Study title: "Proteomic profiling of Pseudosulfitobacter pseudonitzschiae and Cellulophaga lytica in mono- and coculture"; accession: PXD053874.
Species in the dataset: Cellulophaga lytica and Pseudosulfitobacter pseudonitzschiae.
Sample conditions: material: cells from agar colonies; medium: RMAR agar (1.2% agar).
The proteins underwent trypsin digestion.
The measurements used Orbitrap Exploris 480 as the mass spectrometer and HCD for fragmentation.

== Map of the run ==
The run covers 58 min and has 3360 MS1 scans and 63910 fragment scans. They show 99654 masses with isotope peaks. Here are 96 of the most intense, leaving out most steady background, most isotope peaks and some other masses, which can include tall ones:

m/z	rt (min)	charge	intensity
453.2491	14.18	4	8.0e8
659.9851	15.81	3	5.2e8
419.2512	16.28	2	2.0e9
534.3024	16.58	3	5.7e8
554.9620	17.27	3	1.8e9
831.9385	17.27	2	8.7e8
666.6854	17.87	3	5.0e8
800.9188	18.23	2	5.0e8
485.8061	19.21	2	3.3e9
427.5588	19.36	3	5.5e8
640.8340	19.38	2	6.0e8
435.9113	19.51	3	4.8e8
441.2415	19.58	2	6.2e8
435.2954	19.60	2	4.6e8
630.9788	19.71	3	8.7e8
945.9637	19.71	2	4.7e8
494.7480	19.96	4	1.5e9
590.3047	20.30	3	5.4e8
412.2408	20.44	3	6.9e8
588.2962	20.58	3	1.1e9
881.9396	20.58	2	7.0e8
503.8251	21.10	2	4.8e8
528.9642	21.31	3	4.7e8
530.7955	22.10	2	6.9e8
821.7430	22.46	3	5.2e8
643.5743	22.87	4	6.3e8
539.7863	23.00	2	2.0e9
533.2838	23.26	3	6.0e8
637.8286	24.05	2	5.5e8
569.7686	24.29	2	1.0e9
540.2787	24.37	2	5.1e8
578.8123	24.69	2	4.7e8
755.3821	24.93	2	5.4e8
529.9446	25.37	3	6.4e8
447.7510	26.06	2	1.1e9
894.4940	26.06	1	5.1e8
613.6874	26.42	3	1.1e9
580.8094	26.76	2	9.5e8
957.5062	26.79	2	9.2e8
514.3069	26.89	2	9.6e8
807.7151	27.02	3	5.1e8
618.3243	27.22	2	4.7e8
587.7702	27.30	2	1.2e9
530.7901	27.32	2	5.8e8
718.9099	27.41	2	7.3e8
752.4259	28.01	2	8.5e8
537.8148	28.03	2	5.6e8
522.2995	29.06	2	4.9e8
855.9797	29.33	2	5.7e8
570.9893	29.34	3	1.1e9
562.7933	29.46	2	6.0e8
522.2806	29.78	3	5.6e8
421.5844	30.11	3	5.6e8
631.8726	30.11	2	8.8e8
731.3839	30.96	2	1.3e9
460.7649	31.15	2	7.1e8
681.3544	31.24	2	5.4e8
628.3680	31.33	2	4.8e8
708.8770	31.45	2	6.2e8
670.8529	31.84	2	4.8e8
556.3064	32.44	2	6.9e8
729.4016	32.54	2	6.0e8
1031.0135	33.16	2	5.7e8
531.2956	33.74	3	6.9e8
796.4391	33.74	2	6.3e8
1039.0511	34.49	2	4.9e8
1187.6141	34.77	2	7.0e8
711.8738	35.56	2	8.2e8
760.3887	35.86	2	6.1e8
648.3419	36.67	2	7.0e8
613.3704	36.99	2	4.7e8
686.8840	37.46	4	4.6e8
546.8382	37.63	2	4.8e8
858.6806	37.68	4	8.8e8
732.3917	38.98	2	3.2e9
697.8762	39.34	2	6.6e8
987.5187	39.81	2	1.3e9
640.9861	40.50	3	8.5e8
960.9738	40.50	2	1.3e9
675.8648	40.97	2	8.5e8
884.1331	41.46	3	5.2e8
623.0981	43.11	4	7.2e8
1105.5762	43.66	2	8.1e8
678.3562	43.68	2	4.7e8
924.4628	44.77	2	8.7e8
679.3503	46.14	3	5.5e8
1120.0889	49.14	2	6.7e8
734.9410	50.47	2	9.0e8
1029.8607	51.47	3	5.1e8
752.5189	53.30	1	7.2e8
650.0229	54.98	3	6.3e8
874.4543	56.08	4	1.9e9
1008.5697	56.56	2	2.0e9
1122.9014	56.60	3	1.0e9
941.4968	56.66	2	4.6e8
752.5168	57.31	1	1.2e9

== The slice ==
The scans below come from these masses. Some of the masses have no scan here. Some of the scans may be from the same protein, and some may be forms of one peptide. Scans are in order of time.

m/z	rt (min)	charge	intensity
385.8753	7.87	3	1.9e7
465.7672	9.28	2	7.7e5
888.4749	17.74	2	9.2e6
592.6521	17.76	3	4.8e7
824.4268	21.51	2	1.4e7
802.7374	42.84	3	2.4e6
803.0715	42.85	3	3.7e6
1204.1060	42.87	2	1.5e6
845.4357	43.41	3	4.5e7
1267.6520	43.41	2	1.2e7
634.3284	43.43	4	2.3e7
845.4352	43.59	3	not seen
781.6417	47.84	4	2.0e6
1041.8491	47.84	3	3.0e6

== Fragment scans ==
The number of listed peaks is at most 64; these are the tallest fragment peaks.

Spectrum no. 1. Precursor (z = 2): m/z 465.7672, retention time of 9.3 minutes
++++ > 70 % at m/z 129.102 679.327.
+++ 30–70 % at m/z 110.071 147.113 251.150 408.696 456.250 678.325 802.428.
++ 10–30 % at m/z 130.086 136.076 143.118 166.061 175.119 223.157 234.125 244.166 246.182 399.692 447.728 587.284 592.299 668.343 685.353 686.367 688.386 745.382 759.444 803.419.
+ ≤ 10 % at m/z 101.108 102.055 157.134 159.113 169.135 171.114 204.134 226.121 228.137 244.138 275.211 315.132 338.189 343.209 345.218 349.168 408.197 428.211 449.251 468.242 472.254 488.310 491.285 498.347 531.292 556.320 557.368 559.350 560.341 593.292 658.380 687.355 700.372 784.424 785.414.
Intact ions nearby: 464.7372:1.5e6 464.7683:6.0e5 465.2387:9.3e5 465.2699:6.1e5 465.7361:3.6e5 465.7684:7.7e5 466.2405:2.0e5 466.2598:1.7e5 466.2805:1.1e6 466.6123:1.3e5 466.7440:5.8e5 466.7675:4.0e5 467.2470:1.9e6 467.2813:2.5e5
Candidate: KNEALEVK (confidence 99%)
Fragment assignments: y1 147.113, y2 246.182, y4 488.310, y5 559.350, y6 688.386, y7 802.428, b5 556.320, b6 685.353, b7 784.424, y1-18 129.102, y1-17 130.086, y7-17 785.414, b2-17 226.121, a1 101.108, int NEA 315.132, imm E 102.055

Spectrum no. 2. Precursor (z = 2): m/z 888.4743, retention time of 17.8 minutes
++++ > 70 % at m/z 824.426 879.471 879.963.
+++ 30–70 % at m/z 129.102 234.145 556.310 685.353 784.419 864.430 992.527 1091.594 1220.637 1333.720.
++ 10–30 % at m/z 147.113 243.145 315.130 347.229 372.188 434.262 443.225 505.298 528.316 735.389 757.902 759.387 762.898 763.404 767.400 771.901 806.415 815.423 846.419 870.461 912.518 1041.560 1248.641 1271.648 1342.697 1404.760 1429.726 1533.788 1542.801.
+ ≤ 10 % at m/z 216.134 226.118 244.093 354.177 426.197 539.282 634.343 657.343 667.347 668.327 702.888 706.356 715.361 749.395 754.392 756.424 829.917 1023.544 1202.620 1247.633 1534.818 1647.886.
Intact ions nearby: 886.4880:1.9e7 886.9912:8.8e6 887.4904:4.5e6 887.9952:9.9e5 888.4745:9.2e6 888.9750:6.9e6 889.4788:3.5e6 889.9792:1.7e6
Against scan 1, this peptide measures about 845.41 Da heavier. Shared peaks include that scan's b5, b6, b7 and y1. Moved by the same mass: scan 1's y2 to 1091.594 (y10 here), y4 to 1333.720 (y12 here), y5 to 1404.760 (y13 here), y6 to 1533.788 (y14 here).
Candidate: KNEALEVKETEASLSK (confidence 99%)
Fragment assignments: y1 147.113, y2 234.145, y3 347.229, y4 434.262, y5 505.298, y6 634.343, y7 735.389, y8 864.430, y9 992.527, y10 1091.594, y11 1220.637, y12 1333.720, y13 1404.760, y13(2+) 702.888, y14 1533.788, y14(2+) 767.400, y15(2+) 824.426, b2 243.145, b3 372.188, b4 443.225, b5 556.310, b6 685.353, b7 784.419, b8 912.518, b9 1041.560, b11 1271.648, b12 1342.697, b13 1429.726, b13(2+) 715.361, b14 1542.801, b14(2+) 771.901, b15(2+) 815.423, y1-18 129.102, y2-18 216.134, y8-18 846.419, y11-18 1202.620, b2-17 226.118, b3-18 354.177, b4-17 426.197, b5-17 539.282, b6-18 667.347, b6-17 668.327, b9-18 1023.544, b13-18(2+) 706.356, b14-18(2+) 762.898, b15-18(2+) 806.415, a5 528.316, a7 756.424, precursor-18(2+) 879.471, precursor-17(2+) 879.963, int NE 244.093, int NEA 315.130, b14-18(2+) iso1 763.404

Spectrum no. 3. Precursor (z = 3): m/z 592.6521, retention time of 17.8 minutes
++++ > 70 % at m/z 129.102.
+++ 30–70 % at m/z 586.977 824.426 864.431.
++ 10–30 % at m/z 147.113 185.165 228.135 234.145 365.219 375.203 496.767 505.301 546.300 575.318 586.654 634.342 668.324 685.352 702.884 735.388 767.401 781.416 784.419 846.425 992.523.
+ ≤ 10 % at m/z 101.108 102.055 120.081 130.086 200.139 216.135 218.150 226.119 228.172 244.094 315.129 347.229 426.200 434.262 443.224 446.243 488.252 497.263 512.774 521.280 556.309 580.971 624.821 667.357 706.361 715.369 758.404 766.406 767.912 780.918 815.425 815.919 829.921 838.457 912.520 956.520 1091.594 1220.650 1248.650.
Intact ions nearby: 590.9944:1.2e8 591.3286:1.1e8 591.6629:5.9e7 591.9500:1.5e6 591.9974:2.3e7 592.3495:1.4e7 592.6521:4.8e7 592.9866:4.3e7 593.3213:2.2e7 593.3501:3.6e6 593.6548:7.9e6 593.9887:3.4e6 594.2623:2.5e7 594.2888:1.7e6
Same neutral mass as scan 2, in a different charge state and at about the same time. Shared peaks include scan 2's y7, y8, y9, y10, y11, y13(2+), y14(2+) and y15(2+).
Candidate: KNEALEVKETEASLSK (confidence 99%)
Fragment assignments: y1 147.113, y2 234.145, y3 347.229, y4 434.262, y5 505.301, y6 634.342, y7 735.388, y8 864.431, y9 992.523, y9(2+) 496.767, y10 1091.594, y10(2+) 546.300, y11 1220.650, y12(2+) 667.357, y13(2+) 702.884, y14(2+) 767.401, y15(2+) 824.426, b4 443.224, b5 556.309, b6 685.352, b7 784.419, b8 912.520, b9(2+) 521.280, b13(2+) 715.369, b15(2+) 815.425, y1-18 129.102, y1-17 130.086, y2-18 216.135, y8-18 846.425, y9-17(2+) 488.252, y14-18(2+) 758.404, y15-17(2+) 815.919, b2-17 226.119, b4-17 426.200, b6-17 668.324, b7-18 766.406, b9-17(2+) 512.774, b13-18(2+) 706.361, a1 101.108, precursor-18(3+) 586.654, precursor-17(3+) 586.977, int VK 228.172, int NE 244.094, int NEA 315.129, imm E 102.055

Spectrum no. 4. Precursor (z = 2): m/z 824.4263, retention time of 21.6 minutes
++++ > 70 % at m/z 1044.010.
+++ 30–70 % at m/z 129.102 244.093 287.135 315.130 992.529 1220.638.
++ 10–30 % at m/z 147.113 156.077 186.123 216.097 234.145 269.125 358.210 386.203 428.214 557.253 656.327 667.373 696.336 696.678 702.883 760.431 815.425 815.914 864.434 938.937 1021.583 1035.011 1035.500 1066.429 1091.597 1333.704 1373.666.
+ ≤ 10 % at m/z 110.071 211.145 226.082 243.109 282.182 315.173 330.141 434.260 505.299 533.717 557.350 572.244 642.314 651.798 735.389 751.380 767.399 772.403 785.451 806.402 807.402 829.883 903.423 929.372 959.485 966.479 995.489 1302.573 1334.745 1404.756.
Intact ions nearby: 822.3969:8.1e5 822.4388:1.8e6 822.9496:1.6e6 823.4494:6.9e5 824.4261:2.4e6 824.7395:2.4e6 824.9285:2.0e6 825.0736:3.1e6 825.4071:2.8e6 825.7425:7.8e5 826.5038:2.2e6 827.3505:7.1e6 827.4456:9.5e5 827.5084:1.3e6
Relative to scan 2, the neutral mass is about 128.10 Da lighter. Shared peaks include scan 2's y7, y8, y9, y10, y11, y13, y13(2+) and y14(2+). Moved by the same mass: scan 2's b3 to 244.093 (b2 here), b4 to 315.130 (b3 here), b5 to 428.214 (b4 here), b6 to 557.253 (b5 here), b7 to 656.327 (b6 here).
Candidate: NEALEVKETEASLSK (confidence 99%)
Fragment assignments: y1 147.113, y2 234.145, y4 434.260, y5 505.299, y7 735.389, y8 864.434, y9 992.529, y10 1091.597, y11 1220.638, y13 1404.756, y13(2+) 702.883, y14(2+) 767.399, b2 244.093, b3 315.130, b4 428.214, b5 557.253, b6 656.327, b14(2+) 751.380, y1-18 129.102, b2-18 226.082, b12-18(2+) 642.314, a2 216.097, a3 287.135, precursor-18(2+) 815.425, precursor-17(2+) 815.914

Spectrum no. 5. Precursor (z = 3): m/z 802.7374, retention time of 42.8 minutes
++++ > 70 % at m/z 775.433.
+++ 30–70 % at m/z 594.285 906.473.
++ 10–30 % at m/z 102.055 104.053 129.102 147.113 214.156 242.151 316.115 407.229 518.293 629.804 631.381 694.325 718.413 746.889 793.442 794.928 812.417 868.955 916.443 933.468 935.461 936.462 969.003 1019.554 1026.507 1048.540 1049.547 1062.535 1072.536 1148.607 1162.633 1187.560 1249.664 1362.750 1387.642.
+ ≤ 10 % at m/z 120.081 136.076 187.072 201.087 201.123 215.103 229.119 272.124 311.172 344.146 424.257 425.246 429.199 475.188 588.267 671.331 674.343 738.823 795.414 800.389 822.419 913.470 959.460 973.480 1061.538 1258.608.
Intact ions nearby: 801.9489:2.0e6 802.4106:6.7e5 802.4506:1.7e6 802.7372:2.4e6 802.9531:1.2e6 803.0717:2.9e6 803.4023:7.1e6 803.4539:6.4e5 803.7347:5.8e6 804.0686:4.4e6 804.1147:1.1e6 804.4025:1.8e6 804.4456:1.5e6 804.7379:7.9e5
Candidate: LDDMLKEAGVDAELMGSLGNSIK (confidence 99%)
Fragment assignments: y1 147.113, y5 518.293, y6 631.381, y7 718.413, y8 775.433, y9 906.473, y10 1019.554, y11 1148.607, b2 229.119, b3 344.146, b4 475.188, b5 588.267, b8 916.443, b9 973.480, b10 1072.536, b11 1187.560, b11(2+) 594.285, b12 1258.608, b12(2+) 629.804, b13 1387.642, b13(2+) 694.325, y1-18 129.102, a2 201.123, int DA 187.072, int EA 201.087, int VD 215.103, int GVD 272.124, int DAE 316.115, int DAEL 429.199, imm E 102.055, imm M 104.053

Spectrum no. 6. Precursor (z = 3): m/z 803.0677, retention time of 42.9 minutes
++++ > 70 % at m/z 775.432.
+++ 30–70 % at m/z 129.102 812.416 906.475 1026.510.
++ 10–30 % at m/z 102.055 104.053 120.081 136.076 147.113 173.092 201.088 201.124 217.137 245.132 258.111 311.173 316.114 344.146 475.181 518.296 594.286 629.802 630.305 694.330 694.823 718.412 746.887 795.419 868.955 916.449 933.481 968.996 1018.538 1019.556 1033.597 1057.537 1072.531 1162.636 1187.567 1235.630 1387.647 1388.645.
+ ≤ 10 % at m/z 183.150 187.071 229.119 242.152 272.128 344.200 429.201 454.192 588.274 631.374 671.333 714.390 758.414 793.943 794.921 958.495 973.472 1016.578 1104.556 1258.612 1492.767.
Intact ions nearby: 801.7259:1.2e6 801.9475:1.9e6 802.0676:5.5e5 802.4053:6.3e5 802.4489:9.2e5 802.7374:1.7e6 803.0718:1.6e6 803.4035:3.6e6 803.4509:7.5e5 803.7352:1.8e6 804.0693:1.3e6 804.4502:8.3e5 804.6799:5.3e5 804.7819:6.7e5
Candidate: LDDMLKEAGVDAELMGSLGNSIK as its M+1 isotope (confidence 99%)
Fragment assignments: y1 147.113, y5 518.296, y6 631.374, y7 718.412, y8 775.432, y9 906.475, y10 1019.556, b2 229.119, b3 344.146, b4 475.181, b5 588.274, b8 916.449, b9 973.472, b10 1072.531, b11 1187.567, b11(2+) 594.286, b12 1258.612, b12(2+) 629.802, b13 1387.647, b13(2+) 694.330, y1-18 129.102, y8-17 758.414, a2 201.124, int EA-28 173.092, int DA 187.071, int EA 201.088, int ML-28 217.137, int ML 245.132, int EAG 258.111, int DAE 316.114, int DAEL 429.201, imm E 102.055, imm M 104.053, b12(2+) iso1 630.305, b13 iso1 1388.645

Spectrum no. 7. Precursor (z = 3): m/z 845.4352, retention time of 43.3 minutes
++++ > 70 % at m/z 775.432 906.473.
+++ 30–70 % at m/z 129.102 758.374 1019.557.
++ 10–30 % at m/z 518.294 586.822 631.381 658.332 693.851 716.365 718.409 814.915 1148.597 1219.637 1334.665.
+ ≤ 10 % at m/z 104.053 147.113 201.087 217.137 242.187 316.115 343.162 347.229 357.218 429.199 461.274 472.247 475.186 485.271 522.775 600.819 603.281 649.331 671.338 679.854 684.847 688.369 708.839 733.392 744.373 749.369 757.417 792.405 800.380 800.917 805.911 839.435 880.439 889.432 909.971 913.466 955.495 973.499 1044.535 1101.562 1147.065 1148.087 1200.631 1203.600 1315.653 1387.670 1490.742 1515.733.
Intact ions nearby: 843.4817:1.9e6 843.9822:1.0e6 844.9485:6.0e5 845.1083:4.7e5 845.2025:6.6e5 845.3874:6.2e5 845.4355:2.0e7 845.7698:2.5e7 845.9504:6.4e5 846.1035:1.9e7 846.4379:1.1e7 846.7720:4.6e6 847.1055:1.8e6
Compared with scan 5, the neutral mass is about 128.09 Da heavier. Recurring here: that scan's y1, y5, y6, y7, y8, y9, y10 and y11. Shifted by that mass: that scan's b4 to 603.281 (b5 here), b5 to 716.365 (b6 here), b8 to 1044.535 (b9 here), b9 to 1101.562 (b10 here), b10 to 1200.631 (b11 here).
Candidate: KLDDMLKEAGVDAELMGSLGNSIK (confidence 99%)
Fragment assignments: y1 147.113, y3 347.229, y4 461.274, y5 518.294, y6 631.381, y7 718.409, y8 775.432, y9 906.473, y10 1019.557, y11 1148.597, y12 1219.637, y13 1334.665, y15 1490.742, y18(2+) 909.971, y22(2+) 1147.065, y23(2+) 1203.600, b2 242.187, b5 603.281, b6 716.365, b8 973.499, b9 1044.535, b9(2+) 522.775, b10 1101.562, b11 1200.631, b11(2+) 600.819, b12 1315.653, b12(2+) 658.332, b13(2+) 693.851, b14 1515.733, b14(2+) 758.374, b15(2+) 814.915, b16(2+) 880.439, y1-18 129.102, y8-18 757.417, b8-18 955.495, b12-18(2+) 649.331, b13-18(2+) 684.847, b14-18(2+) 749.369, b15-18(2+) 805.911, a6 688.369, precursor-18(3+) 839.435, int EA 201.087, int DAE 316.115, int AGVD 343.162, int DAEL 429.199, int LDDM 475.186, imm M 104.053

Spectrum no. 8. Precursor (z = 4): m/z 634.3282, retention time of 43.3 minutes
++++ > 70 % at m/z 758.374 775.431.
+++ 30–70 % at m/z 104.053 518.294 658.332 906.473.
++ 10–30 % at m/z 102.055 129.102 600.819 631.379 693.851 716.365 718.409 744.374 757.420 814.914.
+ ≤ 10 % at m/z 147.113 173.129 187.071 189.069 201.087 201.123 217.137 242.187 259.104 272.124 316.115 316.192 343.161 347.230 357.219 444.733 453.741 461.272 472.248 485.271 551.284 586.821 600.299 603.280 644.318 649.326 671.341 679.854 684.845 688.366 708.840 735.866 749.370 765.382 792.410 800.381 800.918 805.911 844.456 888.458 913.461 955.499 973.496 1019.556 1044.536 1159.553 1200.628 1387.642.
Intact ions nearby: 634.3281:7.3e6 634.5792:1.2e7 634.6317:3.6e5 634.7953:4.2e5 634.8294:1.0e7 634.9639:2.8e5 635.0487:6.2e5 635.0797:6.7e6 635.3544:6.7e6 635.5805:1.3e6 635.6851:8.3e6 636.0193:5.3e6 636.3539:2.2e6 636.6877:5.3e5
Same neutral mass as scan 7, in a different charge state and at about the same time. Recurring here: scan 7's y3, y4, y5, y6, y7, y8, y9 and y10.
Candidate: KLDDMLKEAGVDAELMGSLGNSIK (confidence 99%)
Fragment assignments: y1 147.113, y3 347.230, y4 461.272, y5 518.294, y6 631.379, y6(2+) 316.192, y7 718.409, y8 775.431, y9 906.473, y9(2+) 453.741, y10 1019.556, b2 242.187, b5 603.280, b6 716.365, b7 844.456, b8 973.496, b9 1044.536, b10(2+) 551.284, b11 1200.628, b11(2+) 600.819, b12(2+) 658.332, b13(2+) 693.851, b14(2+) 758.374, b15(2+) 814.914, y1-18 129.102, y8-18 757.420, y9-18 888.458, y9-18(2+) 444.733, b8-18 955.499, b12-18(2+) 649.326, b13-18(2+) 684.845, b14-18(2+) 749.370, b15-18(2+) 805.911, a6 688.366, int SL-28 173.129, int DA 187.071, int MG 189.069, int EA 201.087, int SL 201.123, int GNS 259.104, int GVD 272.124, int DAE 316.115, int AGVD 343.161, imm E 102.055, imm M 104.053

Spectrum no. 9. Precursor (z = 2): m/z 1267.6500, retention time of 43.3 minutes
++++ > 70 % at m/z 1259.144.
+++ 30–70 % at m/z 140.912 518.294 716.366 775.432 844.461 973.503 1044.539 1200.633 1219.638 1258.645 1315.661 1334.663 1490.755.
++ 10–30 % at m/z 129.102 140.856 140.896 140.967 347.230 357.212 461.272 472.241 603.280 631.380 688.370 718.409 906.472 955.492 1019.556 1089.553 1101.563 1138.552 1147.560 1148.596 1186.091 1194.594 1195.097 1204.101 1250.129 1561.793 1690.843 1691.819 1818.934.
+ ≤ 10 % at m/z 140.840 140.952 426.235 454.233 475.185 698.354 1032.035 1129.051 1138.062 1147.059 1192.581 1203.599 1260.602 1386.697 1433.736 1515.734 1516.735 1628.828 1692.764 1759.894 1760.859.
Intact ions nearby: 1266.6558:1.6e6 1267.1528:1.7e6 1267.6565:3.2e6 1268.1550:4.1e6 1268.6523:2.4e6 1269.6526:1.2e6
Same neutral mass as scan 7, at another charge and at about the same time. Recurring here: that scan's y9, y10, y11, y12, y13, y15, y22(2+) and y23(2+).
Candidate: KLDDMLKEAGVDAELMGSLGNSIK (confidence 99%)
Fragment assignments: y3 347.230, y4 461.272, y5 518.294, y6 631.380, y7 718.409, y8 775.432, y9 906.472, y10 1019.556, y11 1148.596, y12 1219.638, y13 1334.663, y14 1433.736, y15 1490.755, y16 1561.793, y17 1690.843, y18 1818.934, y20(2+) 1032.035, y21(2+) 1089.553, y22(2+) 1147.059, y23(2+) 1203.599, b3 357.212, b4 472.241, b5 603.280, b6 716.366, b7 844.461, b8 973.503, b9 1044.539, b10 1101.563, b11 1200.633, b12 1315.661, b13 1386.697, b14 1515.734, b15 1628.828, b22(2+) 1138.062, b23(2+) 1194.594, y1-18 129.102, y22-17(2+) 1138.552, y23-17(2+) 1195.097, b4-18 454.233, b6-18 698.354, b8-18 955.492, b22-18(2+) 1129.051, b23-17(2+) 1186.091, a6 688.370, precursor-18(2+) 1258.645, precursor-17(2+) 1259.144, int LDDM 475.185, y22(2+) iso1 1147.560, y23(2+) iso1 1204.101, b14 iso1 1516.735

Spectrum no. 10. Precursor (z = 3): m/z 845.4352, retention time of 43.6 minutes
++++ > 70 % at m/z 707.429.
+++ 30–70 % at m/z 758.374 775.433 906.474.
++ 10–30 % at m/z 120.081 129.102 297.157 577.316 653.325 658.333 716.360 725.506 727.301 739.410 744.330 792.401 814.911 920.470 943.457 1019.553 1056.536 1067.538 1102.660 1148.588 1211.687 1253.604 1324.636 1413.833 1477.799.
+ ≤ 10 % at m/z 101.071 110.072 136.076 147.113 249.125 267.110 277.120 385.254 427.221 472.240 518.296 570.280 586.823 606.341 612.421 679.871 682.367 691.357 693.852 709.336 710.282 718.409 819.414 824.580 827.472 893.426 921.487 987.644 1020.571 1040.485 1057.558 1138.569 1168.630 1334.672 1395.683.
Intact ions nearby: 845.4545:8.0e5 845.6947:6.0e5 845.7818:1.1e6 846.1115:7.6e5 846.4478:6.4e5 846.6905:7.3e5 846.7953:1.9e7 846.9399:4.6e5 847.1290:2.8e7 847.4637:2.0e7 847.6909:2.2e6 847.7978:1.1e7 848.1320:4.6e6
The same precursor as scan 7 and at about the same time. Recurring here: that scan's y1, y5, y7, y8, y9, y10, y11 and y13.
Candidate: KLDDMLKEAGVDAELMGSLGNSIK (confidence 90%)
Fragment assignments: y1 147.113, y5 518.296, y7 718.409, y8 775.433, y9 906.474, y10 1019.553, y11 1148.588, y13 1334.672, b4 472.240, b6 716.360, b12(2+) 658.333, b13(2+) 693.852, b14(2+) 758.374, b15(2+) 814.911, y1-18 129.102, b18-18(2+) 943.457

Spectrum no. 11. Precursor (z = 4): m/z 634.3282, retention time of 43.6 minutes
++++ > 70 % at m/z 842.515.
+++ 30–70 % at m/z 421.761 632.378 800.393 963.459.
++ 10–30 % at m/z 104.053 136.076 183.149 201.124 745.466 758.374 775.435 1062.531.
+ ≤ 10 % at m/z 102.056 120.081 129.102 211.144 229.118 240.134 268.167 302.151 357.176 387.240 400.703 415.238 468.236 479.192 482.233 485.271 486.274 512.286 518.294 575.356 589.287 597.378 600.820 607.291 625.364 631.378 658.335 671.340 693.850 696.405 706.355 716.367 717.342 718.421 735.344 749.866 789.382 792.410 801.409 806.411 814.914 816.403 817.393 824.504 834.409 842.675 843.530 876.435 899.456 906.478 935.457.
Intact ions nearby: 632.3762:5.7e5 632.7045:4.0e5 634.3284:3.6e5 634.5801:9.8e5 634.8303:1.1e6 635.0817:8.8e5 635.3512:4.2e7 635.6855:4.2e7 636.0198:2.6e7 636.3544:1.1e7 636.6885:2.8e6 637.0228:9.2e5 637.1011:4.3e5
The same precursor as scan 8 and at about the same time. Recurring here: scan 8's b13(2+), b14(2+), b15(2+), y5, y6, y7, y8 and y9.
Candidate: KLDDMLKEAGVDAELMGSLGNSIK (confidence 90%)
Fragment assignments: y5 518.294, y6 631.378, y7 718.421, y8 775.435, y9 906.478, b6 716.367, b11(2+) 600.820, b12(2+) 658.335, b13(2+) 693.850, b14(2+) 758.374, b15(2+) 814.914, y1-18 129.102, b14-17(2+) 749.866, b15-17(2+) 806.411, imm E 102.056, imm M 104.053

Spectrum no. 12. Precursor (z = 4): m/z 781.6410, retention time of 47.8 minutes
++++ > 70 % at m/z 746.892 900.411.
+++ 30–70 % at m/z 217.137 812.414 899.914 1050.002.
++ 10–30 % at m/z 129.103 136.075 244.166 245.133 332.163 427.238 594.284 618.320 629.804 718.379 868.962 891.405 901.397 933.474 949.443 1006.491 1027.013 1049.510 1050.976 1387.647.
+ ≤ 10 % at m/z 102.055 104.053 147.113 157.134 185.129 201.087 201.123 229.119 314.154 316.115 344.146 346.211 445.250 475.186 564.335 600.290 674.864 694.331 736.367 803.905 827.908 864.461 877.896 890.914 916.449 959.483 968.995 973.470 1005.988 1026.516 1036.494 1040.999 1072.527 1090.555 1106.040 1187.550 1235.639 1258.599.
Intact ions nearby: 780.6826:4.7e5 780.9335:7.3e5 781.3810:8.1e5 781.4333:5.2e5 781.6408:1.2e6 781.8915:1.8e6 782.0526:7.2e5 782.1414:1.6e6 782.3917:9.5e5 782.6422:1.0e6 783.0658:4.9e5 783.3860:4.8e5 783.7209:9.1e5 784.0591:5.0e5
Relative to scan 5, this peptide measures about 717.34 Da heavier. The peaks in common include that scan's b10, b11, b11(2+), b12, b12(2+), b13, b13(2+) and y1. Moved by the same mass: scan 5's y5 to 1235.639 (y12 here).
Candidate: LDDMLKEAGVDAELMGSLGNSIKNFEGAAK (confidence 99%)
Fragment assignments: y1 147.113, y4 346.211, y7 736.367, y8 864.461, y12 1235.639, y12(2+) 618.320, y13(2+) 674.864, y14(2+) 718.379, y15(2+) 746.892, y16(2+) 812.414, y17(2+) 868.962, y18(2+) 933.474, y19(2+) 968.995, y20(2+) 1026.516, b2 229.119, b3 344.146, b4 475.186, b8 916.449, b9 973.470, b10 1072.527, b11 1187.550, b11(2+) 594.284, b12 1258.599, b12(2+) 629.804, b13 1387.647, b13(2+) 694.331, y1-18 129.103, y16-17(2+) 803.905, a2 201.123, int EA 201.087, int ML-28 217.137, int ML 245.133, int DAE 316.115, imm E 102.055, imm M 104.053, y20(2+) iso1 1027.013

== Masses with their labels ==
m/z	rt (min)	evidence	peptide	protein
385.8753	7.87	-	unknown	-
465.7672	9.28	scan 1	KNEALEVK	Gliding motility-associated protein GldL (F0RCB3)
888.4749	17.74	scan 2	KNEALEVKETEASLSK	Gliding motility-associated protein GldL (F0RCB3)
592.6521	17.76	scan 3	KNEALEVKETEASLSK	Gliding motility-associated protein GldL (F0RCB3)
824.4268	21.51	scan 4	NEALEVKETEASLSK	Gliding motility-associated protein GldL (F0RCB3)
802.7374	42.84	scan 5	LDDMLKEAGVDAELMGSLGNSIK	Gliding motility-associated protein GldL (F0RCB3)
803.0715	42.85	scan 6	LDDMLKEAGVDAELMGSLGNSIK as its M+1 isotope	Gliding motility-associated protein GldL (F0RCB3)
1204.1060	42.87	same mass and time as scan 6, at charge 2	LDDMLKEAGVDAELMGSLGNSIK as its M+1 isotope	Gliding motility-associated protein GldL (F0RCB3)
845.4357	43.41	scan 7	KLDDMLKEAGVDAELMGSLGNSIK	Gliding motility-associated protein GldL (F0RCB3)
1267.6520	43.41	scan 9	KLDDMLKEAGVDAELMGSLGNSIK	Gliding motility-associated protein GldL (F0RCB3)
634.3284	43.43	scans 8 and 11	KLDDMLKEAGVDAELMGSLGNSIK	Gliding motility-associated protein GldL (F0RCB3)
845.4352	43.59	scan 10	KLDDMLKEAGVDAELMGSLGNSIK	Gliding motility-associated protein GldL (F0RCB3)
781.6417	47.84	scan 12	LDDMLKEAGVDAELMGSLGNSIKNFEGAAK	Gliding motility-associated protein GldL (F0RCB3)
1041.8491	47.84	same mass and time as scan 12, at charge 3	LDDMLKEAGVDAELMGSLGNSIKNFEGAAK	Gliding motility-associated protein GldL (F0RCB3)

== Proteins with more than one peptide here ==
- Scans 1, 2, 3, 4, 5, 6, 7, 8, 9, 10, 11 and 12: 6 peptides of Gliding motility-associated protein GldL (Celly_0758, F0RCB3). These scans cover residues 86-132 of its 217 residues.